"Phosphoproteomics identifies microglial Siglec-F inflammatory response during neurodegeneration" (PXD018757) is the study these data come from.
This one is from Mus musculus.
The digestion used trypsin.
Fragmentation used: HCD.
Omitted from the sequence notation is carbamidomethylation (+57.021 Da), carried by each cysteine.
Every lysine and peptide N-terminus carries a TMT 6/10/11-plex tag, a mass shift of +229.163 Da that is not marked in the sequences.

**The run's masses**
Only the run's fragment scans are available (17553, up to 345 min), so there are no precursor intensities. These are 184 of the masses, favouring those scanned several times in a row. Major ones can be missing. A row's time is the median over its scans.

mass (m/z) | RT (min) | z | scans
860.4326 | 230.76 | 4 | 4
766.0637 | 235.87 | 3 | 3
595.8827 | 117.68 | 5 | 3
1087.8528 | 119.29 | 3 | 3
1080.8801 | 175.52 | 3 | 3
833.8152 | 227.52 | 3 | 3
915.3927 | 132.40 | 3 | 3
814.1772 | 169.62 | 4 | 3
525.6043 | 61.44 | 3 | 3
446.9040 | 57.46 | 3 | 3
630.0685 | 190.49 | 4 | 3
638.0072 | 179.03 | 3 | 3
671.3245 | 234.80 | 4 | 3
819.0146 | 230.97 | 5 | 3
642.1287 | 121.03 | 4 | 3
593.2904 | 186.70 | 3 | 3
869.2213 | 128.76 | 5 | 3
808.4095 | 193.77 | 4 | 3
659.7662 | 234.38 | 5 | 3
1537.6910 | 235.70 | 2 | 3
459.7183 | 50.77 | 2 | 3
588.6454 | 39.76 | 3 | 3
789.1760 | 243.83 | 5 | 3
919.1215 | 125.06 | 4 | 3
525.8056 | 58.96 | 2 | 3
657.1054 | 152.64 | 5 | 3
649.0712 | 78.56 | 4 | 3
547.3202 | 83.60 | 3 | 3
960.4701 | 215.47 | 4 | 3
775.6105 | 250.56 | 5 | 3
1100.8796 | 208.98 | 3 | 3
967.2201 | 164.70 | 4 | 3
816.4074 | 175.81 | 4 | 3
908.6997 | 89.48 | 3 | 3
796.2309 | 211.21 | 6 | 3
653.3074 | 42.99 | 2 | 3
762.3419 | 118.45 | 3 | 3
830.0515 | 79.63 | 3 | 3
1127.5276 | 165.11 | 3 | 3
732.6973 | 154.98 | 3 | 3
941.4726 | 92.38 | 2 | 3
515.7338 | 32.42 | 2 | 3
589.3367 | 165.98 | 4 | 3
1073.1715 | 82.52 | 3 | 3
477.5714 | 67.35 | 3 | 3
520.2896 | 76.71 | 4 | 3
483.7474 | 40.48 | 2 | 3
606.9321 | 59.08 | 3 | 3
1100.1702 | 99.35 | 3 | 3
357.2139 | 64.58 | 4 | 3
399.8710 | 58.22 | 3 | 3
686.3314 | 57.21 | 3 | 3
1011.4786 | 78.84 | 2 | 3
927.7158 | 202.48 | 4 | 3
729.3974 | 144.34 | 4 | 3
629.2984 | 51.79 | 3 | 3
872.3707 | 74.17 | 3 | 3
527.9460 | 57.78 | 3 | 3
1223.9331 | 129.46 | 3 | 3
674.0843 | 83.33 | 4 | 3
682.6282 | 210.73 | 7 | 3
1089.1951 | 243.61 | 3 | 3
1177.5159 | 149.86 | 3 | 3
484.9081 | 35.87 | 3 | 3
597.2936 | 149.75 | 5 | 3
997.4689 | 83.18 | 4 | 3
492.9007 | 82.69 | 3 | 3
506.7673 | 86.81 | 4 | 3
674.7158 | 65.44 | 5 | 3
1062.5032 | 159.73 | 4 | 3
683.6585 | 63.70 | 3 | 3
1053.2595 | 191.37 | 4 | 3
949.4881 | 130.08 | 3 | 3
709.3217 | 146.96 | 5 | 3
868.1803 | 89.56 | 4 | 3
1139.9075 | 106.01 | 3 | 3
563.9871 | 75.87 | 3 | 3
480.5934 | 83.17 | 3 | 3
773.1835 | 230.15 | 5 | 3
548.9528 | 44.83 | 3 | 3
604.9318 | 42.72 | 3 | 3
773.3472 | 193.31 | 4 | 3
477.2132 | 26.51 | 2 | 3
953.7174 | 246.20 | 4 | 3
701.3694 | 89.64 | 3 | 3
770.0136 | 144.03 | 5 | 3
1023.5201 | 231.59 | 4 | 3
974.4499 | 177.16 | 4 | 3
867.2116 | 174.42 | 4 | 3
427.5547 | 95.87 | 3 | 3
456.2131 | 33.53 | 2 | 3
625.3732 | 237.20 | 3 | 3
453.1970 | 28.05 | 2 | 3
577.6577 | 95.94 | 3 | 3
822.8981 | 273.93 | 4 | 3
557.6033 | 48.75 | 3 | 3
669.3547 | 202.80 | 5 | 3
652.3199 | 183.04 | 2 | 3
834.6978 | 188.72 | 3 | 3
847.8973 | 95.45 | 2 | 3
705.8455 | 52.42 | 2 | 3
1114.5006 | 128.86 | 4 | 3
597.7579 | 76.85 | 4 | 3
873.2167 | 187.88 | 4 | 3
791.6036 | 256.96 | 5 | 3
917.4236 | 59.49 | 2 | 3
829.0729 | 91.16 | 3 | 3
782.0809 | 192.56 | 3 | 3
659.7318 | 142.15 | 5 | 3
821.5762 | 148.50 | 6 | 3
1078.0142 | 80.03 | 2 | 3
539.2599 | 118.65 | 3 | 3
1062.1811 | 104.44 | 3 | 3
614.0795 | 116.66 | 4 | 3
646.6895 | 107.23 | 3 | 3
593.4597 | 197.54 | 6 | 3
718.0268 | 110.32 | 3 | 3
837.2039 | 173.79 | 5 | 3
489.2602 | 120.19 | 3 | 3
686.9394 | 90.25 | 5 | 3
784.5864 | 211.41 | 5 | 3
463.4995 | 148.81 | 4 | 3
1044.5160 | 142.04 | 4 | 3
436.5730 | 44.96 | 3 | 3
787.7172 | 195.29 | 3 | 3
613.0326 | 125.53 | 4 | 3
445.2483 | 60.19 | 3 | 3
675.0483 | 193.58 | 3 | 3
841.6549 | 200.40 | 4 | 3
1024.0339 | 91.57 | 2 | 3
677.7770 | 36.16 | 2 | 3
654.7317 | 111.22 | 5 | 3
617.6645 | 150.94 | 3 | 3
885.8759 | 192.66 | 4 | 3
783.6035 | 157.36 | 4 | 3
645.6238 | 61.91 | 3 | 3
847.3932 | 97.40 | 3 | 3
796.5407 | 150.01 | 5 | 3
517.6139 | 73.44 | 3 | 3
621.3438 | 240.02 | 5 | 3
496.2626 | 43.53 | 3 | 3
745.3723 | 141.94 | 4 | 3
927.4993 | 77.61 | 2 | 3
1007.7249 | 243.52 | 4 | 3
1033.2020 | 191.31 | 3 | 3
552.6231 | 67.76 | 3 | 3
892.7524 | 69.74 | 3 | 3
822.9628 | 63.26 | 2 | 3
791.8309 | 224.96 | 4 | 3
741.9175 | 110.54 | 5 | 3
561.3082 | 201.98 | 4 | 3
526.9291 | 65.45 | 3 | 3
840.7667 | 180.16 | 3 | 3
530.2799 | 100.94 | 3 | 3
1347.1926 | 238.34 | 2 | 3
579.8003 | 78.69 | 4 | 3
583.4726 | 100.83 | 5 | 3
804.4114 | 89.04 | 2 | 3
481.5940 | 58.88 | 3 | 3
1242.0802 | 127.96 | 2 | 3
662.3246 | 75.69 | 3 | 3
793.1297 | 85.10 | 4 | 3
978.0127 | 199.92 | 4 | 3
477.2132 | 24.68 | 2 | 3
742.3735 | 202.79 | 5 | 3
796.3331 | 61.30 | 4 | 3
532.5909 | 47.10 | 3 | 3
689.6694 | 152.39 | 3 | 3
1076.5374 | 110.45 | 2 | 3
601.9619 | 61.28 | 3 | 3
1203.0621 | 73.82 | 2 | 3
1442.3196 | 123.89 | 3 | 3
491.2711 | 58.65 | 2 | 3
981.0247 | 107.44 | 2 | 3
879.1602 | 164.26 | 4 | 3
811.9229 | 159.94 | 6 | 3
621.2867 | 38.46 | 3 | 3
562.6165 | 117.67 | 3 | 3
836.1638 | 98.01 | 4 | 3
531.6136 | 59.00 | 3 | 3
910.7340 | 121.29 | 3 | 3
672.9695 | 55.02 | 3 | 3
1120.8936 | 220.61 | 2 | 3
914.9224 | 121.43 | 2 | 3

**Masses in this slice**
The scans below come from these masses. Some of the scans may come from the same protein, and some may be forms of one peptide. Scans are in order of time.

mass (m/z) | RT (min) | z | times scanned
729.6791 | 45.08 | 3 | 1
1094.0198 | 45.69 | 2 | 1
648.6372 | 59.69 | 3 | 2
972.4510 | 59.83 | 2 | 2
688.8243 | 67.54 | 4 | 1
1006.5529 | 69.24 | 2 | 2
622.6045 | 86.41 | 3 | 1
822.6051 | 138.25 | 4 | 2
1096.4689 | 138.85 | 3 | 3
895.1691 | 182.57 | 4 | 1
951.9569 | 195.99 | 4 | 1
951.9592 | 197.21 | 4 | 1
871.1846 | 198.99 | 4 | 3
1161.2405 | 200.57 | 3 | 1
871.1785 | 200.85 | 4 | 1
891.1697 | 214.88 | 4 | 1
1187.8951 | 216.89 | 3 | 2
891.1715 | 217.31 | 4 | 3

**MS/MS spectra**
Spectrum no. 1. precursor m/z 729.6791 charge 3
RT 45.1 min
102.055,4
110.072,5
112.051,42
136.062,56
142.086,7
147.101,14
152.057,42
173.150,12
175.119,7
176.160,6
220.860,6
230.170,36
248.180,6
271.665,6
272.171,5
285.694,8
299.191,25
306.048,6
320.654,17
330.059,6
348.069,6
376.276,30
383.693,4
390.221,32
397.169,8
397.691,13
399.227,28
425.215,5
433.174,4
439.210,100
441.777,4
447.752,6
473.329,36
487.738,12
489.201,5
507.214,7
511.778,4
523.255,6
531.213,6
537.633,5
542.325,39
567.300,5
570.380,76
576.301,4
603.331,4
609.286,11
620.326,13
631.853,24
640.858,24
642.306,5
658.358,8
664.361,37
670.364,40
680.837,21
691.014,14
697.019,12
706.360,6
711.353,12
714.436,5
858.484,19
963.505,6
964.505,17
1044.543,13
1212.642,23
Ion assignments: 376.276 -> y1+, 473.329 -> y2+, 570.380 -> y3+, 285.694 -> y3++, 714.436 -> y5+, 858.484 -> y7+, 1044.543 -> y9+, 1212.642 -> y11+, 397.169 -> b1+, 320.654 -> b3++, 397.691 -> b5++, 542.325 -> b3-H3PO4+, 271.665 -> b3-H3PO4++, 439.210 -> b6-H3PO4++, 487.738 -> b7-H3PO4++, 523.255 -> b8-H3PO4++, 697.019 -> p-H3PO4+++, 102.055 -> imm. E, 230.170 -> tag ion
Proposed peptide: S(+79.97)RSPGT(+79.97)PAGEGSGSPPK [90%]; SRS(+79.97)PGT(+79.97)PAGEGSGSPPK [5%]
The doubt is over which residue is modified.
From: Alpha-adducin (Add1, Q9QYC0)

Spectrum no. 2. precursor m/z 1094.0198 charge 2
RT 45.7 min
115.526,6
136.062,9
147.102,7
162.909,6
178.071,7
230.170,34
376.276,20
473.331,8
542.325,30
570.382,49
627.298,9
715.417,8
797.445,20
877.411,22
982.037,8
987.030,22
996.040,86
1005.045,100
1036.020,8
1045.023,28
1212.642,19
Ion assignments: 376.276 -> y1+, 473.331 -> y2+, 570.382 -> y3+, 1212.642 -> y11+, 542.325 -> b3-H3PO4+, 877.411 -> b6-H3PO4+, 1045.023 -> p-H3PO4++, 230.170 -> tag ion
Proposed peptide: SRS(+79.97)PGT(+79.97)PAGEGSGSPPK [40%]; SRS(+79.97)PGTPAGEGSGS(+79.97)PPK [25%]; S(+79.97)RSPGT(+79.97)PAGEGSGSPPK [10%]; something else [25%]
The doubt is over which residue is modified.
From: Alpha-adducin (Add1, Q9QYC0), if the peptide is right

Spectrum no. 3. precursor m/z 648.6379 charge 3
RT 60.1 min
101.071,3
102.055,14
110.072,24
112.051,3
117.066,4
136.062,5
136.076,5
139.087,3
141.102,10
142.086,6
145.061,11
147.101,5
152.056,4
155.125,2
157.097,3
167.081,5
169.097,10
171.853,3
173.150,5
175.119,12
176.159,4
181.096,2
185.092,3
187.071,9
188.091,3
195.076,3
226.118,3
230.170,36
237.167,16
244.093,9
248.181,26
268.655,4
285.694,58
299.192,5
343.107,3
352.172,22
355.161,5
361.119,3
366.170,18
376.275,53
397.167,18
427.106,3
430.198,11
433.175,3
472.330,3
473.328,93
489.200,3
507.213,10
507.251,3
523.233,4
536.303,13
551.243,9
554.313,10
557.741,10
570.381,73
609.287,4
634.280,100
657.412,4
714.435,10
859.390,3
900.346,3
Relative to scan 1, the neutral mass is about 243.12 Da lighter. Shared peaks include that scan's b1+, y1+, y2+, y3+, y3++ and y5+.
Ion assignments: 376.275 -> y1+, 473.328 -> y2+, 237.167 -> y2++, 570.381 -> y3+, 285.694 -> y3++, 657.412 -> y4+, 714.435 -> y5+, 397.167 -> b1+, 551.243 -> b3+, 900.346 -> b6+, 634.280 -> b4-H3PO4+, 859.390 -> b7-H3PO4+, 117.066 -> int GS-CO, 141.102 -> int PA-CO, 145.061 -> int GS, 157.097 -> int SP-CO, 167.081 -> int SP-H2O, 169.097 -> int PA, 185.092 -> int SP, 187.071 -> int GE, 226.118 -> int PAG, 244.093 -> int GEG, 355.161 -> int PAGE, 102.055 -> imm. E, 230.170 -> tag ion
Proposed peptide: S(+79.97)PGT(+79.97)PAGEGSGSPPK [99%]
From: Alpha-adducin (Add1, Q9QYC0)

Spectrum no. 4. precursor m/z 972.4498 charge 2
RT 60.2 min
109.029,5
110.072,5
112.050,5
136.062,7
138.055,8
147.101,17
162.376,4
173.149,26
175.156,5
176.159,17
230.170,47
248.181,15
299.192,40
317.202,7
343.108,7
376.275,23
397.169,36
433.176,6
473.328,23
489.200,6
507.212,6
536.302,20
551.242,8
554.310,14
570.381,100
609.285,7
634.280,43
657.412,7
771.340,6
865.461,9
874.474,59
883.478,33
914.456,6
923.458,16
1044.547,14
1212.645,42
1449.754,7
The same neutral mass as scan 3, in a different charge state and at about the same time. Recurring here: scan 3's b1+, b3+, y1+, y2+, y3+ and y4+.
Ion assignments: 376.275 -> y1+, 473.328 -> y2+, 570.381 -> y3+, 657.412 -> y4+, 1044.547 -> y9+, 1212.645 -> y11+, 397.169 -> b1+, 551.242 -> b3+, 1449.754 -> y14-H3PO4+, 634.280 -> b4-H3PO4+, 923.458 -> p-H3PO4++, 230.170 -> tag ion
Proposed peptide: S(+79.97)PGT(+79.97)PAGEGSGSPPK [98%]
From: Alpha-adducin (Add1, Q9QYC0)

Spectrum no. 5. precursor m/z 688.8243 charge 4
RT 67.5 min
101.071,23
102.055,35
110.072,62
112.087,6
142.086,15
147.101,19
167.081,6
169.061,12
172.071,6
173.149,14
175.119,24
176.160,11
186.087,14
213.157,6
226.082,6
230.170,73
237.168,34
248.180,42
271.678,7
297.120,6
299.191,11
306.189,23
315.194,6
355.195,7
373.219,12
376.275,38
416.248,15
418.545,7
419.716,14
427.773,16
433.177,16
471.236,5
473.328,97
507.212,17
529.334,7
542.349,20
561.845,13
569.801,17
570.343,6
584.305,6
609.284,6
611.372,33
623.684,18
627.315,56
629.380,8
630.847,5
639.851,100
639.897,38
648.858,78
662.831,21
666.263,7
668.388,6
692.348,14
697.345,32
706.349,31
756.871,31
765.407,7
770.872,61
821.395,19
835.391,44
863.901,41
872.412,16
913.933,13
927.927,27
Ion assignments: 376.275 -> y1+, 473.328 -> y2+, 237.168 -> y2++, 416.248 -> b1+, 529.334 -> b2+, 569.801 -> b8++, 627.315 -> b9++, 418.545 -> b9+++, 662.831 -> b10++, 706.349 -> b11++, 471.236 -> b11+++, 770.872 -> b12++, 835.391 -> b13++, 863.901 -> b14++, 927.927 -> b15++, 542.349 -> y3-H3PO4+, 271.678 -> y3-H3PO4++, 629.380 -> y4-H3PO4+, 315.194 -> y4-H3PO4++, 697.345 -> b11-H2O++, 172.071 -> int NG, 186.087 -> int GQ, 101.071 -> imm. Q, 102.055 -> imm. E, 110.072 -> imm. H, 112.087 -> imm. R-NH3, 230.170 -> tag ion
Proposed peptide: WLHSGRGDDASEEGQNGSS(+79.97)PK [98%]
From: Alpha-adducin (Add1, Q9QYC0)

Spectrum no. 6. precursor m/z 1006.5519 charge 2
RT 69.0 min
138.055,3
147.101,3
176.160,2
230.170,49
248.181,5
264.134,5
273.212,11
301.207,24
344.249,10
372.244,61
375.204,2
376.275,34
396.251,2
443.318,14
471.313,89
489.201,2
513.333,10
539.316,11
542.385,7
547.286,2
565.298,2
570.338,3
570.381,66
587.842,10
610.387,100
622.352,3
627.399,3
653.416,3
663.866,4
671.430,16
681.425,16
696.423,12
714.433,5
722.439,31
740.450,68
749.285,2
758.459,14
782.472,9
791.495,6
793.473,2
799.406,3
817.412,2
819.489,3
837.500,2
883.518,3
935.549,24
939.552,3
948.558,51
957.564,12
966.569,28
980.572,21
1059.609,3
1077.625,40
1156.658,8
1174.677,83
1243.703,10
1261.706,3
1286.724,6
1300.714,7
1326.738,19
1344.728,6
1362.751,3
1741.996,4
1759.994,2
Ion assignments: 376.275 -> y1+, 513.333 -> y2+, 610.387 -> y3+, 681.425 -> y4+, 782.472 -> y5+, 883.518 -> y6+, 980.572 -> y7+, 1077.625 -> y8+, 539.316 -> y8++, 1174.677 -> y9+, 587.842 -> y9++, 301.207 -> b1+, 372.244 -> b2+, 471.313 -> b3+, 570.381 -> b4+, 671.430 -> b5+, 1059.609 -> y8-H2O+, 1156.658 -> y9-H2O+, 1243.703 -> y10-H3PO4+, 622.352 -> y10-H3PO4++, 653.416 -> b5-H2O+, 740.450 -> b6-H3PO4+, 837.500 -> b7-H3PO4+, 273.212 -> a1+, 344.249 -> a2+, 443.318 -> a3+, 542.385 -> a4+, 957.564 -> p-H3PO4++, 565.298 -> int PPPTTA, 230.170 -> tag ion
Proposed peptide: AAVVTS(+79.97)PPPTTAPHK [99%]
From: Alpha-adducin (Add1, Q9QYC0)

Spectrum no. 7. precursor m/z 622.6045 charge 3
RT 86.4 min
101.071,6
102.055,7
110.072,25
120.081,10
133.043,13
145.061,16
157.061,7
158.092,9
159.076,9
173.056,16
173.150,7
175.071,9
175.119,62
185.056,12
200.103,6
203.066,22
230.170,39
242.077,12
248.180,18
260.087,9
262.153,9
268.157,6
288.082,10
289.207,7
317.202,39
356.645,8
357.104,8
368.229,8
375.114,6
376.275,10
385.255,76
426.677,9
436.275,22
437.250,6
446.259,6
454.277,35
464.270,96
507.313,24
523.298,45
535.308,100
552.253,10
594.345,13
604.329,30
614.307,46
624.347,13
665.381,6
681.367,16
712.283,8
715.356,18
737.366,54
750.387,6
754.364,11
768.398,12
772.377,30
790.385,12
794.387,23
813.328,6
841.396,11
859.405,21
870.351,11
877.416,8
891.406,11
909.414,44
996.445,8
Ion assignments: 175.119 -> y1+, 385.255 -> y3+, 552.253 -> y4+, 712.283 -> y5+, 356.645 -> y5++, 813.328 -> y6+, 870.351 -> y7+, 317.202 -> b1+, 464.270 -> b2+, 535.308 -> b3+, 737.366 -> b5+, 794.387 -> b6+, 909.414 -> b7+, 996.445 -> b8+, 158.092 -> y1-NH3+, 368.229 -> y3-NH3+, 454.277 -> y4-H3PO4+, 614.307 -> y5-H3PO4+, 715.356 -> y6-H3PO4+, 772.377 -> y7-H3PO4+, 426.677 -> y7-H2O++, 859.405 -> y8-H3PO4+, 446.259 -> b2-H2O+, 604.329 -> b4-H2O+, 891.406 -> b7-H2O+, 289.207 -> a1+, 436.275 -> a2+, 507.313 -> a3+, 145.061 -> int SG, 159.076 -> int AS, 173.056 -> int DG, 175.071 -> int SD-CO, 185.056 -> int SD-H2O, 203.066 -> int SD, 242.077 -> int SDG-H2O, 260.087 -> int SDG, 288.082 -> int DGD, 375.114 -> int SDGD, 120.081 -> imm. F, 133.043 -> imm. C(cam), 230.170 -> tag ion
Proposed peptide: SFASDGDSGTCS(+79.97)PLR [99%]
From: Alpha-adducin (Add1, Q9QYC0)

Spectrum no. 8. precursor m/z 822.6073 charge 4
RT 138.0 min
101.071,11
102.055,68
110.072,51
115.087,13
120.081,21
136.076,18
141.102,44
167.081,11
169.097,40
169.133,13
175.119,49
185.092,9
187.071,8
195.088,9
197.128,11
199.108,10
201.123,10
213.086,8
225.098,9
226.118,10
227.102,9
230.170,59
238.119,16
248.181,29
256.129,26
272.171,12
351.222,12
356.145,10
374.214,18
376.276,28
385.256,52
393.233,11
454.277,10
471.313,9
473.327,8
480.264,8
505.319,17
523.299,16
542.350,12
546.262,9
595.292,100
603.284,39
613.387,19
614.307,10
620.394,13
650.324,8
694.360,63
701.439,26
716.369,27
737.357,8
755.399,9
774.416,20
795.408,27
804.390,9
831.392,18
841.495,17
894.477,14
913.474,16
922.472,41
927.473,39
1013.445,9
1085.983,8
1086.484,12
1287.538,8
Ion assignments: 175.119 -> y1+, 385.256 -> y3+, 393.233 -> b1+, 480.264 -> b2+, 595.292 -> b3+, 694.360 -> b4+, 922.472 -> b6+, 454.277 -> y4-H3PO4+, 614.307 -> y5-H3PO4+, 894.477 -> a6+, 238.119 -> int PAS-H2O, 256.129 -> int PAS, 102.055 -> imm. E, 110.072 -> imm. H, 120.081 -> imm. F, 136.076 -> imm. Y, 230.170 -> tag ion
Proposed peptide: YSDVEVPASVTGHSFASDGDS(+79.97)GTCS(+79.97)PLR [40%]; YSDVEVPASVTGHSFASDGDSGT(+79.97)CS(+79.97)PLR [15%]; YSDVEVPASVTGHSFAS(+79.97)DGDSGTCS(+79.97)PLR [15%]; YSDVEVPAS(+79.97)VTGHSFASDGDSGTCS(+79.97)PLR [10%]; something else [20%]
The doubt is over which residue is modified.
From: Alpha-adducin (Add1, Q9QYC0), if the peptide is right

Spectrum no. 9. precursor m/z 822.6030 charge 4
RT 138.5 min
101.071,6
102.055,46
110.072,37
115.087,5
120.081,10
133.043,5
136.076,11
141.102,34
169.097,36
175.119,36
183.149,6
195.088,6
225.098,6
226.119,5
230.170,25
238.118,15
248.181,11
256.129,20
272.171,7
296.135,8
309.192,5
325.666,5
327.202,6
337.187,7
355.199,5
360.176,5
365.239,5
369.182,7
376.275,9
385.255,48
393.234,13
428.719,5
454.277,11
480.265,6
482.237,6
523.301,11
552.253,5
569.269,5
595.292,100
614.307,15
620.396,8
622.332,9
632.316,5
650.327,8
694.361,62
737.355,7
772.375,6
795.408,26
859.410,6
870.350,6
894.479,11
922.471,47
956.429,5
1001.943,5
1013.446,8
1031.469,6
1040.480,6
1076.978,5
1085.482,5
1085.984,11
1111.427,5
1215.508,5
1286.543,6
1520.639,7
Ion assignments: 175.119 -> y1+, 385.255 -> y3+, 552.253 -> y4+, 870.350 -> y7+, 393.234 -> b1+, 480.265 -> b2+, 595.292 -> b3+, 694.361 -> b4+, 922.471 -> b6+, 454.277 -> y4-H3PO4+, 614.307 -> y5-H3PO4+, 772.375 -> y7-H3PO4+, 859.410 -> y8-H3PO4+, 1111.427 -> y10-H2O+, 365.239 -> a1+, 894.479 -> a6+, 141.102 -> int PA-CO, 169.097 -> int PA, 195.088 -> int GH, 225.098 -> int HS, 238.118 -> int PAS-H2O, 256.129 -> int PAS, 296.135 -> int TGH, 355.199 -> int VPAS, 102.055 -> imm. E, 110.072 -> imm. H, 120.081 -> imm. F, 133.043 -> imm. C(cam), 136.076 -> imm. Y, 230.170 -> tag ion
Proposed peptide: YSDVEVPASVTGHSFAS(+79.97)DGDSGTCS(+79.97)PLR [35%]; YSDVEVPAS(+79.97)VTGHSFASDGDSGTCS(+79.97)PLR [20%]; YSDVEVPASVTGHS(+79.97)FASDGDSGTCS(+79.97)PLR [20%]; YSDVEVPASVT(+79.97)GHSFASDGDSGTCS(+79.97)PLR [10%]; something else [15%]
The doubt is over which residue is modified.
From: Alpha-adducin (Add1, Q9QYC0)

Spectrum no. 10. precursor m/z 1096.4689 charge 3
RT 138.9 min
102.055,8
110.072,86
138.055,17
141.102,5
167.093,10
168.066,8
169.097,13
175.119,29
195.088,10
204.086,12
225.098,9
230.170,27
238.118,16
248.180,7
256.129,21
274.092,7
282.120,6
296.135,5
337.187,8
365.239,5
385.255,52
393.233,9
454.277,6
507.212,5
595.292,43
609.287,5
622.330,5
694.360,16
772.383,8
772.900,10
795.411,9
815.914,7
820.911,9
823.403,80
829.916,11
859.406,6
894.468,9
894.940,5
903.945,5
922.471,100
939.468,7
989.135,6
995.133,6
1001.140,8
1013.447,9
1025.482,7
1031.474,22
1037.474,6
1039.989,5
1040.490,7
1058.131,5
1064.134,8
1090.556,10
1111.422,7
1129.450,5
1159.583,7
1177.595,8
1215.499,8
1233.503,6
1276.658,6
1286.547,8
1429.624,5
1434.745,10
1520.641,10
Ion assignments: 175.119 -> y1+, 385.255 -> y3+, 393.233 -> b1+, 595.292 -> b3+, 694.360 -> b4+, 823.403 -> b5+, 922.471 -> b6+, 1090.556 -> b8+, 1177.595 -> b9+, 1276.658 -> b10+, 454.277 -> y4-H3PO4+, 772.383 -> y7-H3PO4+, 859.406 -> y8-H3PO4+, 1111.422 -> y10-H2O+, 1159.583 -> b9-H2O+, 820.911 -> b14-H3PO4++, 365.239 -> a1+, 795.411 -> a5+, 141.102 -> int PA-CO, 167.093 -> int GH-CO, 169.097 -> int PA, 195.088 -> int GH, 238.118 -> int PAS-H2O, 256.129 -> int PAS, 296.135 -> int TGH, 102.055 -> imm. E, 110.072 -> imm. H, 230.170 -> tag ion
Proposed peptide: YSDVEVPASVTGHS(+79.97)FASDGDSGTCS(+79.97)PLR [70%]; YSDVEVPASVTGHSFAS(+79.97)DGDSGTCS(+79.97)PLR [10%]; YSDVEVPASVTGHSFASDGDS(+79.97)GTCS(+79.97)PLR [5%]
The doubt is over which residue is modified.
From: Alpha-adducin (Add1, Q9QYC0)

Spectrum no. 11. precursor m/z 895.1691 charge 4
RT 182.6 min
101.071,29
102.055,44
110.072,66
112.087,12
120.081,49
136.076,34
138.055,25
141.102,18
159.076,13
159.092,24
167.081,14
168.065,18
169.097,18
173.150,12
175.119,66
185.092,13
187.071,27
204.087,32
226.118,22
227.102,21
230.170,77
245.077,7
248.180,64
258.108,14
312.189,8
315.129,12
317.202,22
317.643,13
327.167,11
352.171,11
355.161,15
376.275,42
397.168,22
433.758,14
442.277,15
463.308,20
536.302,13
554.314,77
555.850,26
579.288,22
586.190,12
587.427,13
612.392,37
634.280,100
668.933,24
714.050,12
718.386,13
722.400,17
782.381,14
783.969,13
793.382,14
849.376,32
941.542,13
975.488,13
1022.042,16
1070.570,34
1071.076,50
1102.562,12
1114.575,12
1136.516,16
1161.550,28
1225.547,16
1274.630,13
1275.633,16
Ion assignments: 175.119 -> y1+, 782.381 -> y6+, 1225.547 -> y10+, 1102.562 -> y16++, 317.202 -> b1+, 442.277 -> y4-CH4SO+, 718.386 -> y6-CH4SO+, 975.488 -> y8-CH4SO+, 1161.550 -> y10-CH4SO+, 1274.630 -> y11-CH4SO+, 1070.570 -> y16-CH4SO++, 554.314 -> b4-H3PO4+, 634.280 -> b4-H2O+, 722.400 -> b6-H3PO4+, 226.118 -> int PAG, 258.108 -> int AGE, 315.129 -> int GEQ, 355.161 -> int PAGE, 101.071 -> imm. Q, 102.055 -> imm. E, 112.087 -> imm. R-NH3, 120.081 -> imm. F, 159.092 -> imm. W, 230.170 -> tag ion, 1071.076 -> y16-CH4SO++ isotope, 1275.633 -> y11-CH4SO+ isotope
Proposed peptide: SPGT(+79.97)PAGEGSGS(+79.97)PPKWQIGEQEFEALM(+15.99)R [40%]; S(+79.97)PGTPAGEGSGS(+79.97)PPKWQIGEQEFEALM(+15.99)R [25%]; SPGT(+79.97)PAGEGS(+79.97)GSPPKWQIGEQEFEALM(+15.99)R [10%]; S(+79.97)PGTPAGEGS(+79.97)GSPPKWQIGEQEFEALM(+15.99)R [5%]
The doubt is over which residue is modified.
From: Alpha-adducin (Add1, Q9QYC0)

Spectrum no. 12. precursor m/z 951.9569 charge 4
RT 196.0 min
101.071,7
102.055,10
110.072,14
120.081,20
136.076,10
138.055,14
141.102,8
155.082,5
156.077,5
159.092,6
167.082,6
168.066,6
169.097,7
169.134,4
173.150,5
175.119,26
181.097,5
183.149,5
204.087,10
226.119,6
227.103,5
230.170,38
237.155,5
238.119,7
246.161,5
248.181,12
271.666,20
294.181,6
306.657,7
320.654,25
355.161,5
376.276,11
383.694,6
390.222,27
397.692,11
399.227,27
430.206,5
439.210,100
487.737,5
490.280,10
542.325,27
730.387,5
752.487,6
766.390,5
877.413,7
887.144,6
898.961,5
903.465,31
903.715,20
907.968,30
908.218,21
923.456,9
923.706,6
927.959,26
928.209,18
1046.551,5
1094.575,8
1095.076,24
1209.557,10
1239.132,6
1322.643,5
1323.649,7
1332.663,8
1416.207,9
Relative to scan 1, the neutral mass is about 1617.78 Da heavier. The peaks in common include that scan's b3++ and b5++. Shifted by that mass, divided by the ion's charge: that scan's y3++ to 1094.575 (y16++ here).
Ion assignments: 175.119 -> y1+, 490.280 -> y4+, 766.390 -> y6+, 1209.557 -> y10+, 1322.643 -> y11+, 1094.575 -> y16++, 237.155 -> b2++, 320.654 -> b3++, 397.692 -> b5++, 542.325 -> b3-H3PO4+, 271.666 -> b3-H3PO4++, 877.413 -> b6-H3PO4+, 439.210 -> b6-H3PO4++, 487.737 -> b7-H3PO4++, 226.119 -> int PAG, 355.161 -> int PAGE, 101.071 -> imm. Q, 102.055 -> imm. E, 120.081 -> imm. F, 159.092 -> imm. W, 230.170 -> tag ion, 1323.649 -> y11+ isotope
Proposed peptide: SRS(+79.97)PGT(+79.97)PAGEGSGSPPKWQIGEQEFEALMR [80%]; S(+79.97)RSPGT(+79.97)PAGEGSGSPPKWQIGEQEFEALMR [5%]
The doubt is over which residue is modified.
From: Alpha-adducin (Add1, Q9QYC0)

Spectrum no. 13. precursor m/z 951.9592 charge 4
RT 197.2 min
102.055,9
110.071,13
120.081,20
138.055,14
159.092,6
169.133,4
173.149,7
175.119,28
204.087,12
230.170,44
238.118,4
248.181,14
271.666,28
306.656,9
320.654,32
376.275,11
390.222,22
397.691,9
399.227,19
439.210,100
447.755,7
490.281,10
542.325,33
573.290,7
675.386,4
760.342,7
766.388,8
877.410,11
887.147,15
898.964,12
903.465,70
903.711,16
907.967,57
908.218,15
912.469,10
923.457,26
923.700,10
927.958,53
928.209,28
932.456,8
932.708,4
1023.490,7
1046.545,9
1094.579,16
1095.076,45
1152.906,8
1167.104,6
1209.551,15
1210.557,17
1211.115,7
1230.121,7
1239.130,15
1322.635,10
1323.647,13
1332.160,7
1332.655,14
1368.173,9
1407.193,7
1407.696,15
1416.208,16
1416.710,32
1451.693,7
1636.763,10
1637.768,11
Compared with scan 1, the neutral mass is about 1617.79 Da heavier. Recurring here: that scan's b3++ and b5++. Shifted by that mass, divided by the ion's charge: that scan's y3++ to 1094.579 (y16++ here).
Ion assignments: 175.119 -> y1+, 490.281 -> y4+, 766.388 -> y6+, 1023.490 -> y8+, 1209.551 -> y10+, 1322.635 -> y11+, 1636.763 -> y13+, 1094.579 -> y16++, 320.654 -> b3++, 397.691 -> b5++, 1230.121 -> y20-NH3++, 1407.193 -> y24-NH3++, 542.325 -> b3-H3PO4+, 271.666 -> b3-H3PO4++, 877.410 -> b6-H3PO4+, 439.210 -> b6-H3PO4++, 760.342 -> b14-H3PO4++, 102.055 -> imm. E, 120.081 -> imm. F, 159.092 -> imm. W, 230.170 -> tag ion, 1210.557 -> y10+ isotope, 1323.647 -> y11+ isotope, 1407.696 -> y24-NH3++ isotope, 1637.768 -> y13+ isotope
Proposed peptide: SRS(+79.97)PGT(+79.97)PAGEGSGSPPKWQIGEQEFEALMR [55%]; S(+79.97)RSPGT(+79.97)PAGEGSGSPPKWQIGEQEFEALMR [20%]; SRS(+79.97)PGTPAGEGSGS(+79.97)PPKWQIGEQEFEALMR [10%]; something else [15%]
The doubt is over which residue is modified.
From: Alpha-adducin (Add1, Q9QYC0)

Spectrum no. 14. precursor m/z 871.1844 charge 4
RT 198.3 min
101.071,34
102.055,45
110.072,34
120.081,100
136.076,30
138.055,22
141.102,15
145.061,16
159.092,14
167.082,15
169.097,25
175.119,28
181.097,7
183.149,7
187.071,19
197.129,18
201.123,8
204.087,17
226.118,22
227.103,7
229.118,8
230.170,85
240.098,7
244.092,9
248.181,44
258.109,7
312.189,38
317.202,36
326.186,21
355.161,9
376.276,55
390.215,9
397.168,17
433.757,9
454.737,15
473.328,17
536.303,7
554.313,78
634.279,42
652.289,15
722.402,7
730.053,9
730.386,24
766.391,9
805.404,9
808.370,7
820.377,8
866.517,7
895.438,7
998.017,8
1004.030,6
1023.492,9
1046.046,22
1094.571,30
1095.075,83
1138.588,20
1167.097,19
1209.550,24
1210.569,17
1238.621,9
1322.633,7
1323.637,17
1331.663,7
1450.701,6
Ion assignments: 175.119 -> y1+, 766.391 -> y6+, 895.438 -> y7+, 1023.492 -> y8+, 1209.550 -> y10+, 1322.633 -> y11+, 1450.701 -> y12+, 1046.046 -> y15++, 1094.571 -> y16++, 730.053 -> y16+++, 1238.621 -> y20++, 1331.663 -> y22++, 397.168 -> b1+, 652.289 -> b4+, 820.377 -> b6+, 554.313 -> b4-H3PO4+, 634.279 -> b4-H2O+, 722.402 -> b6-H3PO4+, 226.118 -> int PAG, 240.098 -> int AGE-H2O, 244.092 -> int GEG, 258.109 -> int AGE, 355.161 -> int PAGE, 101.071 -> imm. Q, 102.055 -> imm. E, 120.081 -> imm. F, 159.092 -> imm. W, 230.170 -> tag ion
Proposed peptide: S(+79.97)PGTPAGEGSGSPPKWQIGEQEFEALMR [60%]; SPGT(+79.97)PAGEGSGSPPKWQIGEQEFEALMR [30%]
The doubt is over which residue is modified.
From: Alpha-adducin (Add1, Q9QYC0)

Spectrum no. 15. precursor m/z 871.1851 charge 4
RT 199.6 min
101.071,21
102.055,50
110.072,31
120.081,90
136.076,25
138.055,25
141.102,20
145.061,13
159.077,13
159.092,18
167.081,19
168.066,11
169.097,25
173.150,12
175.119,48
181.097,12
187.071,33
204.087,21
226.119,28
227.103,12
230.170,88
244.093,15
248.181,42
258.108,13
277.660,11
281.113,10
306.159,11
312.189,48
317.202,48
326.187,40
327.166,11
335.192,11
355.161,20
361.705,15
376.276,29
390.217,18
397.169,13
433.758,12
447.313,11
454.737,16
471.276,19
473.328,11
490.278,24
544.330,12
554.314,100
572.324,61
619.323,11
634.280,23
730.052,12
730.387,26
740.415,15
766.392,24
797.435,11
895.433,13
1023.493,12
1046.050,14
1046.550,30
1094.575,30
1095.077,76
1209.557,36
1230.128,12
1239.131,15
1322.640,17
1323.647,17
Ion assignments: 175.119 -> y1+, 306.159 -> y2+, 490.278 -> y4+, 619.323 -> y5+, 766.392 -> y6+, 895.433 -> y7+, 1023.493 -> y8+, 1209.557 -> y10+, 1322.640 -> y11+, 1046.050 -> y15++, 1094.575 -> y16++, 730.052 -> y16+++, 317.202 -> b1+, 471.276 -> b3+, 572.324 -> b4+, 740.415 -> b6+, 797.435 -> b7+, 554.314 -> b4-H2O+, 544.330 -> a4+, 226.119 -> int PAG, 244.093 -> int GEG, 258.108 -> int AGE, 327.166 -> int GTPA, 355.161 -> int PAGE, 101.071 -> imm. Q, 102.055 -> imm. E, 120.081 -> imm. F, 159.092 -> imm. W, 230.170 -> tag ion, 730.387 -> y16+++ isotope, 1046.550 -> y15++ isotope, 1095.077 -> y16++ isotope, 1323.647 -> y11+ isotope
Proposed peptide: SPGTPAGEGSGS(+79.97)PPKWQIGEQEFEALMR [75%]; SPGTPAGEGS(+79.97)GSPPKWQIGEQEFEALMR [25%]
The doubt is over which residue is modified.
From: Alpha-adducin (Add1, Q9QYC0)

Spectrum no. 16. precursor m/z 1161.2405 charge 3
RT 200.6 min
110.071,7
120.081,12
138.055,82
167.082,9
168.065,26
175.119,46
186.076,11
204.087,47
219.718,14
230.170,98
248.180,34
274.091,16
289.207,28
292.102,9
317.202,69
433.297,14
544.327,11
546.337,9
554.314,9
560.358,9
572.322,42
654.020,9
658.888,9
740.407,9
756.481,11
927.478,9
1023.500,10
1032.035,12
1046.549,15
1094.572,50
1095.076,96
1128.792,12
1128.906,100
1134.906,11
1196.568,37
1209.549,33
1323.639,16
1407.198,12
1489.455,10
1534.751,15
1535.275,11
Ion assignments: 175.119 -> y1+, 1023.500 -> y8+, 1209.549 -> y10+, 1094.572 -> y16++, 1534.751 -> y26++, 317.202 -> b1+, 572.322 -> b4+, 740.407 -> b6+, 554.314 -> b4-H2O+, 1196.568 -> b12-H3PO4+, 289.207 -> a1+, 544.327 -> a4+, 120.081 -> imm. F, 230.170 -> tag ion, 1095.076 -> y16++ isotope
Proposed peptide: SPGTPAGEGSGS(+79.97)PPKWQIGEQEFEALMR [65%]; SPGTPAGEGS(+79.97)GSPPKWQIGEQEFEALMR [25%]
The doubt is over which residue is modified.
From: Alpha-adducin (Add1, Q9QYC0)

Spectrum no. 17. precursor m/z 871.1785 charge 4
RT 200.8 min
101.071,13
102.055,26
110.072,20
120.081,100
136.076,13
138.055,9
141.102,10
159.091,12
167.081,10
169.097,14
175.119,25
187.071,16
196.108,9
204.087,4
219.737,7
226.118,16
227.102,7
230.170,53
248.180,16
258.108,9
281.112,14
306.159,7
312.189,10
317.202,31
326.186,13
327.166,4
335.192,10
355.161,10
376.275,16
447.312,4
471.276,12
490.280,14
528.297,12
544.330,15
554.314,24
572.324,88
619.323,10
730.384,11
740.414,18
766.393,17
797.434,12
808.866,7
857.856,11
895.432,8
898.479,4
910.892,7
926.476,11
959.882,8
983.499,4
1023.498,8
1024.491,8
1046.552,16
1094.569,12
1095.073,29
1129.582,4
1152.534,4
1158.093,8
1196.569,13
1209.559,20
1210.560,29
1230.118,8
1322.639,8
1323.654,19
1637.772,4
Ion assignments: 175.119 -> y1+, 306.159 -> y2+, 490.280 -> y4+, 619.323 -> y5+, 766.393 -> y6+, 895.432 -> y7+, 1023.498 -> y8+, 1152.534 -> y9+, 1209.559 -> y10+, 1322.639 -> y11+, 1094.569 -> y16++, 317.202 -> b1+, 471.276 -> b3+, 572.324 -> b4+, 740.414 -> b6+, 797.434 -> b7+, 926.476 -> b8+, 983.499 -> b9+, 554.314 -> b4-H2O+, 1196.569 -> b12-H3PO4+, 544.330 -> a4+, 898.479 -> a8+, 141.102 -> int PA-CO, 169.097 -> int PA, 187.071 -> int GE, 226.118 -> int PAG, 258.108 -> int EQ, 327.166 -> int GTPA, 355.161 -> int PAGE, 101.071 -> imm. Q, 102.055 -> imm. E, 120.081 -> imm. F, 159.091 -> imm. W, 230.170 -> tag ion, 1095.073 -> y16++ isotope, 1210.560 -> y10+ isotope
Proposed peptide: SPGTPAGEGSGS(+79.97)PPKWQIGEQEFEALMR [85%]; SPGTPAGEGS(+79.97)GSPPKWQIGEQEFEALMR [15%]
The doubt is over which residue is modified.
From: Alpha-adducin (Add1, Q9QYC0)

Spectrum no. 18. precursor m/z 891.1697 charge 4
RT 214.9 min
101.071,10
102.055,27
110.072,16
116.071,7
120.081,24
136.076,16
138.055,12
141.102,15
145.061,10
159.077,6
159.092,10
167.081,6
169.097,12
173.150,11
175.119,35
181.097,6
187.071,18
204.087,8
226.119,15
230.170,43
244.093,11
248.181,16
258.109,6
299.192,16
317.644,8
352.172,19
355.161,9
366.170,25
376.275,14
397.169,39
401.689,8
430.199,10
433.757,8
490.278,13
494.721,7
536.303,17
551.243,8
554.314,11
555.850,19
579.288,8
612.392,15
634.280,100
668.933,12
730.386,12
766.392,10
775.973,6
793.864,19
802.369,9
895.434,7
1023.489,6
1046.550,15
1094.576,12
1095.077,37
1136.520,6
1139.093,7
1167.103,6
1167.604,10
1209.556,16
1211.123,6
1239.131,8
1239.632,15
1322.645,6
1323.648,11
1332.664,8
Relative to scan 17, the neutral mass is about 79.96 Da heavier. The peaks in common include scan 17's y1+, y4+, y6+, y7+, y8+, y10+, y11+ and y16++. Shifted by that mass: scan 17's b1+ to 397.169, b3+ to 551.243.
Ion assignments: 175.119 -> y1+, 490.278 -> y4+, 766.392 -> y6+, 895.434 -> y7+, 1023.489 -> y8+, 1209.556 -> y10+, 1322.645 -> y11+, 1094.576 -> y16++, 397.169 -> b1+, 551.243 -> b3+, 634.280 -> b4-H3PO4+, 802.369 -> b6-H3PO4+, 226.119 -> int PAG, 244.093 -> int GEG, 258.109 -> int AGE, 355.161 -> int PAGE, 101.071 -> imm. Q, 102.055 -> imm. E, 120.081 -> imm. F, 159.092 -> imm. W, 230.170 -> tag ion
Proposed peptide: S(+79.97)PGT(+79.97)PAGEGSGSPPKWQIGEQEFEALMR [90%]
From: Alpha-adducin (Add1, Q9QYC0)

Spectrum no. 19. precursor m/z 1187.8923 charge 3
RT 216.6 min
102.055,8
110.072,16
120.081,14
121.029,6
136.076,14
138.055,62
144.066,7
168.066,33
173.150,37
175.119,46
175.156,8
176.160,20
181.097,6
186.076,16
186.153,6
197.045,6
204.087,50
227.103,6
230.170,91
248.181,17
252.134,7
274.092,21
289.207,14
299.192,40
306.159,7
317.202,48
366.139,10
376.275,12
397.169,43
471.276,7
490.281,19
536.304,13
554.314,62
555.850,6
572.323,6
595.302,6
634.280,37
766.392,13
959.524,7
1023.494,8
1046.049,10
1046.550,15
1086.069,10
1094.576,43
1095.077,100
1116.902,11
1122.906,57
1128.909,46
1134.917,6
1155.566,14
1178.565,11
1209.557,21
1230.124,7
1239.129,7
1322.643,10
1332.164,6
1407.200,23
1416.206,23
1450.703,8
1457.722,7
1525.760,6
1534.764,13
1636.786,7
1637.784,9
Ion assignments: 175.119 -> y1+, 306.159 -> y2+, 490.281 -> y4+, 766.392 -> y6+, 1023.494 -> y8+, 1209.557 -> y10+, 1322.643 -> y11+, 1450.703 -> y12+, 1636.786 -> y13+, 1046.049 -> y15++, 1094.576 -> y16++, 317.202 -> b1+, 471.276 -> b3+, 1086.069 -> y16-NH3++, 554.314 -> b4-H3PO4+, 634.280 -> b4-H2O+, 289.207 -> a1+, 102.055 -> imm. E, 120.081 -> imm. F, 230.170 -> tag ion, 1046.550 -> y15++ isotope, 1095.077 -> y16++ isotope, 1637.784 -> y13+ isotope
Proposed peptide: SPGT(+79.97)PAGEGSGS(+79.97)PPKWQIGEQEFEALMR [35%]; S(+79.97)PGTPAGEGSGS(+79.97)PPKWQIGEQEFEALMR [35%]; SPGT(+79.97)PAGEGS(+79.97)GSPPKWQIGEQEFEALMR [10%]; S(+79.97)PGTPAGEGS(+79.97)GSPPKWQIGEQEFEALMR [10%]
The doubt is over which residue is modified.
From: Alpha-adducin (Add1, Q9QYC0)

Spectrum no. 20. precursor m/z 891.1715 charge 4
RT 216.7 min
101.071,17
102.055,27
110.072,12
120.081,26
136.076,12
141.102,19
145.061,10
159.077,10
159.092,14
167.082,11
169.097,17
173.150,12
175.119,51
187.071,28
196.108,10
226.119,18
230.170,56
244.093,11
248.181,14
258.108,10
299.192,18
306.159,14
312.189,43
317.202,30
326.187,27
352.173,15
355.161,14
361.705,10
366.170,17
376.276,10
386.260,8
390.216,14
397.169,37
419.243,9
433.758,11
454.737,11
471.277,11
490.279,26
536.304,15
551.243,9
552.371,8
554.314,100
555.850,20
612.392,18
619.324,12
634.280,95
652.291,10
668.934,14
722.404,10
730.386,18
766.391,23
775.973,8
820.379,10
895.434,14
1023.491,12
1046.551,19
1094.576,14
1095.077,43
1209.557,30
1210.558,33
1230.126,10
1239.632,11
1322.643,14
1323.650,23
Same precursor as scan 18, but 2 min later. A modification may sit on another residue here, which would move the fragments between the two sites. Recurring here: that scan's y1+, y4+, y6+, y7+, y8+, y10+, y11+ and y16++.
Ion assignments: 175.119 -> y1+, 306.159 -> y2+, 419.243 -> y3+, 490.279 -> y4+, 619.324 -> y5+, 766.391 -> y6+, 895.434 -> y7+, 1023.491 -> y8+, 1209.557 -> y10+, 1322.643 -> y11+, 1094.576 -> y16++, 397.169 -> b1+, 551.243 -> b3+, 652.291 -> b4+, 820.379 -> b6+, 554.314 -> b4-H3PO4+, 634.280 -> b4-H2O+, 722.404 -> b6-H3PO4+, 141.102 -> int PA-CO, 145.061 -> int GS, 159.077 -> int GT, 169.097 -> int PA, 187.071 -> int GE, 226.119 -> int PAG, 244.093 -> int GEG, 258.108 -> int EQ, 355.161 -> int PAGE, 552.371 -> int PPK, 101.071 -> imm. Q, 102.055 -> imm. E, 120.081 -> imm. F, 159.092 -> imm. W, 230.170 -> tag ion, 1210.558 -> y10+ isotope
Proposed peptide: S(+79.97)PGTPAGEGSGS(+79.97)PPKWQIGEQEFEALMR [75%]; S(+79.97)PGTPAGEGS(+79.97)GSPPKWQIGEQEFEALMR [15%]
The doubt is over which residue is modified.
From: Alpha-adducin (Add1, Q9QYC0)

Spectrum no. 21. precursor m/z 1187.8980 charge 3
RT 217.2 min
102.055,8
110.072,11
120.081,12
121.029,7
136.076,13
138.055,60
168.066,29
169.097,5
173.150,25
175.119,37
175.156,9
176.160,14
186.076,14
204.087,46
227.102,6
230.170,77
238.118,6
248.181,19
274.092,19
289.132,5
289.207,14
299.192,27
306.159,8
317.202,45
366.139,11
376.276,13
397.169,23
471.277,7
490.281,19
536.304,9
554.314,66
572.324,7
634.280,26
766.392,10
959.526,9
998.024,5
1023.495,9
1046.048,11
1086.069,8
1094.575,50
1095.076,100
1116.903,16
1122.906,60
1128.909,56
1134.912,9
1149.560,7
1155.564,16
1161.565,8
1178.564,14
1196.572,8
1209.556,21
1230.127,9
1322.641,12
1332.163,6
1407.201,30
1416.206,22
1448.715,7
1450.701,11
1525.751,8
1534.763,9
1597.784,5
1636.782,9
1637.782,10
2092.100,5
Same neutral mass as scan 18, at another charge, but 2 min later. A modification may sit on another residue here, which would move the fragments between the two sites. Shared peaks include scan 18's y1+, y4+, y6+, y8+, y10+, y11+ and y16++.
Ion assignments: 175.119 -> y1+, 306.159 -> y2+, 490.281 -> y4+, 766.392 -> y6+, 1023.495 -> y8+, 1209.556 -> y10+, 1322.641 -> y11+, 1450.701 -> y12+, 1636.782 -> y13+, 1046.048 -> y15++, 1094.575 -> y16++, 317.202 -> b1+, 471.277 -> b3+, 289.132 -> y2-NH3+, 1086.069 -> y16-NH3++, 554.314 -> b4-H3PO4+, 634.280 -> b4-H2O+, 1196.572 -> b19-H2O++, 289.207 -> a1+, 102.055 -> imm. E, 120.081 -> imm. F, 230.170 -> tag ion, 1095.076 -> y16++ isotope, 1637.782 -> y13+ isotope
Proposed peptide: SPGT(+79.97)PAGEGSGS(+79.97)PPKWQIGEQEFEALMR [55%]; S(+79.97)PGTPAGEGSGS(+79.97)PPKWQIGEQEFEALMR [15%]; SPGT(+79.97)PAGEGS(+79.97)GSPPKWQIGEQEFEALMR [15%]; SPGTPAGEGS(+79.97)GS(+79.97)PPKWQIGEQEFEALMR [5%]
The doubt is over which residue is modified.
From: Alpha-adducin (Add1, Q9QYC0)

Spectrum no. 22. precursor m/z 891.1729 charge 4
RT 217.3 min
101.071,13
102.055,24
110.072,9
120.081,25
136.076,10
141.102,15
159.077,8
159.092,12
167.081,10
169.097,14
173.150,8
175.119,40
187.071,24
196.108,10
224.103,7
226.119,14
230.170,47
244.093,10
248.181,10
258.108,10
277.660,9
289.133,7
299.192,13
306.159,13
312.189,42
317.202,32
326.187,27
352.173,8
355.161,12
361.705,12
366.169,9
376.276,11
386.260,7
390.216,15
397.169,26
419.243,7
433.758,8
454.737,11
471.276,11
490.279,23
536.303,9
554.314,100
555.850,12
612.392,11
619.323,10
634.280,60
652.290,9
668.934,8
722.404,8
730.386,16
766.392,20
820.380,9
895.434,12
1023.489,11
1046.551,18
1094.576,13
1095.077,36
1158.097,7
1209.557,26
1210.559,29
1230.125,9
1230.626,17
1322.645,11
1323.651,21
Same precursor as scan 18, but 2 min later. A modification may sit on another residue here, which would move the fragments between the two sites. Shared peaks include that scan's y1+, y4+, y6+, y7+, y8+, y10+, y11+ and y16++.
Ion assignments: 175.119 -> y1+, 306.159 -> y2+, 419.243 -> y3+, 490.279 -> y4+, 619.323 -> y5+, 766.392 -> y6+, 895.434 -> y7+, 1023.489 -> y8+, 1209.557 -> y10+, 1322.645 -> y11+, 1094.576 -> y16++, 397.169 -> b1+, 652.290 -> b4+, 820.380 -> b6+, 289.133 -> y2-NH3+, 554.314 -> b4-H3PO4+, 634.280 -> b4-H2O+, 722.404 -> b6-H3PO4+, 141.102 -> int PA-CO, 159.077 -> int GT, 169.097 -> int PA, 187.071 -> int GE, 226.119 -> int PAG, 244.093 -> int GEG, 258.108 -> int EQ, 355.161 -> int PAGE, 101.071 -> imm. Q, 102.055 -> imm. E, 120.081 -> imm. F, 159.092 -> imm. W, 230.170 -> tag ion, 1210.559 -> y10+ isotope
Proposed peptide: S(+79.97)PGTPAGEGSGS(+79.97)PPKWQIGEQEFEALMR [60%]; SPGT(+79.97)PAGEGSGS(+79.97)PPKWQIGEQEFEALMR [20%]; S(+79.97)PGTPAGEGS(+79.97)GSPPKWQIGEQEFEALMR [10%]; SPGT(+79.97)PAGEGS(+79.97)GSPPKWQIGEQEFEALMR [5%]
The doubt is over which residue is modified.
From: Alpha-adducin (Add1, Q9QYC0)

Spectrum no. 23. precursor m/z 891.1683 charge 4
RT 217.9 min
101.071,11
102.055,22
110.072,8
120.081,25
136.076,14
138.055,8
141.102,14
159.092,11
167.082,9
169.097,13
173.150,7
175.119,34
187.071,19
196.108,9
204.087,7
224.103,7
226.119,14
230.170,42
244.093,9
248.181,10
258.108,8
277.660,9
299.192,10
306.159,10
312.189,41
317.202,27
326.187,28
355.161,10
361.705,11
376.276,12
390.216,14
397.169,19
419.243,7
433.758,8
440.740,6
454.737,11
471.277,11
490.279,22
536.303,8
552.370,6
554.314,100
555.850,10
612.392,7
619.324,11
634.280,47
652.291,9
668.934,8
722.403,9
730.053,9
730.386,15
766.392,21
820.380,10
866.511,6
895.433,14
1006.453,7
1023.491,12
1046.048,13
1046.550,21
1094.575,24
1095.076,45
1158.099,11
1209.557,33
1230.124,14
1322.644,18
The same precursor as scan 18, but 3 min later. A modification may sit on another residue here, which would move the fragments between the two sites. The peaks in common include scan 18's y1+, y4+, y6+, y7+, y8+, y10+, y11+ and y16++.
Ion assignments: 175.119 -> y1+, 306.159 -> y2+, 419.243 -> y3+, 490.279 -> y4+, 619.324 -> y5+, 766.392 -> y6+, 895.433 -> y7+, 1023.491 -> y8+, 1209.557 -> y10+, 1322.644 -> y11+, 1046.048 -> y15++, 1094.575 -> y16++, 730.053 -> y16+++, 397.169 -> b1+, 652.291 -> b4+, 820.380 -> b6+, 1006.453 -> b8+, 554.314 -> b4-H3PO4+, 634.280 -> b4-H2O+, 722.403 -> b6-H3PO4+, 141.102 -> int PA-CO, 169.097 -> int PA, 187.071 -> int GE, 226.119 -> int PAG, 244.093 -> int GEG, 258.108 -> int EQ, 355.161 -> int PAGE, 552.370 -> int PPK, 866.511 -> int PPKWQ, 101.071 -> imm. Q, 102.055 -> imm. E, 120.081 -> imm. F, 159.092 -> imm. W, 230.170 -> tag ion, 730.386 -> y16+++ isotope, 1046.550 -> y15++ isotope, 1095.076 -> y16++ isotope
Proposed peptide: S(+79.97)PGTPAGEGSGS(+79.97)PPKWQIGEQEFEALMR [55%]; SPGT(+79.97)PAGEGSGS(+79.97)PPKWQIGEQEFEALMR [25%]; S(+79.97)PGTPAGEGS(+79.97)GSPPKWQIGEQEFEALMR [10%]; SPGT(+79.97)PAGEGS(+79.97)GSPPKWQIGEQEFEALMR [5%]
The doubt is over which residue is modified.
From: Alpha-adducin (Add1, Q9QYC0)

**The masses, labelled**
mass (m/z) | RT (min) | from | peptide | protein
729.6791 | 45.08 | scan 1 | S(+79.97)RSPGT(+79.97)PAGEGSGSPPK (site uncertain) | Add1
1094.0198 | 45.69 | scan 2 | SRS(+79.97)PGT(+79.97)PAGEGSGSPPK (only a guess) | Add1, if the peptide is right
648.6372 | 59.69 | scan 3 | S(+79.97)PGT(+79.97)PAGEGSGSPPK | Add1
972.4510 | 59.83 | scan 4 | S(+79.97)PGT(+79.97)PAGEGSGSPPK | Add1
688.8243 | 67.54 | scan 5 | WLHSGRGDDASEEGQNGSS(+79.97)PK | Add1
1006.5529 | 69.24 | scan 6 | AAVVTS(+79.97)PPPTTAPHK | Add1
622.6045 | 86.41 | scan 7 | SFASDGDSGTCS(+79.97)PLR | Add1
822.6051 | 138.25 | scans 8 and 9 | YSDVEVPASVTGHSFASDGDS(+79.97)GTCS(+79.97)PLR (only a guess) | Add1, if the peptide is right
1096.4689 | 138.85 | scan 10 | YSDVEVPASVTGHS(+79.97)FASDGDSGTCS(+79.97)PLR (site uncertain) | Add1
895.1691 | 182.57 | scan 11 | SPGT(+79.97)PAGEGSGS(+79.97)PPKWQIGEQEFEALM(+15.99)R (site uncertain) | Add1
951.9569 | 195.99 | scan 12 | SRS(+79.97)PGT(+79.97)PAGEGSGSPPKWQIGEQEFEALMR (site uncertain) | Add1
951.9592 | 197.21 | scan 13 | SRS(+79.97)PGT(+79.97)PAGEGSGSPPKWQIGEQEFEALMR (site uncertain) | Add1
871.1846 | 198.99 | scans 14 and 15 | SPGTPAGEGSGS(+79.97)PPKWQIGEQEFEALMR (site uncertain) | Add1
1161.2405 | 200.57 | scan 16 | SPGTPAGEGSGS(+79.97)PPKWQIGEQEFEALMR (site uncertain) | Add1
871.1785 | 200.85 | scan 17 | SPGTPAGEGSGS(+79.97)PPKWQIGEQEFEALMR (site uncertain) | Add1
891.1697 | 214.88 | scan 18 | S(+79.97)PGT(+79.97)PAGEGSGSPPKWQIGEQEFEALMR | Add1
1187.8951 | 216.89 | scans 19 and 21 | SPGT(+79.97)PAGEGSGS(+79.97)PPKWQIGEQEFEALMR (site uncertain) | Add1
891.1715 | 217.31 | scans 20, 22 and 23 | S(+79.97)PGTPAGEGSGS(+79.97)PPKWQIGEQEFEALMR (site uncertain) | Add1

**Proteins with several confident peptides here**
- Scans 1, 3, 4, 5, 6, 7, 9, 10, 11, 12, 13, 14, 15, 16, 17, 18, 19, 20, 21, 22 and 23: 8 peptides of Alpha-adducin (Add1, Q9QYC0). These scans cover residues 7-21, 353-382, 407-434 and 447-467 of its 735 residues. Scans 2 and 8 may belong here too.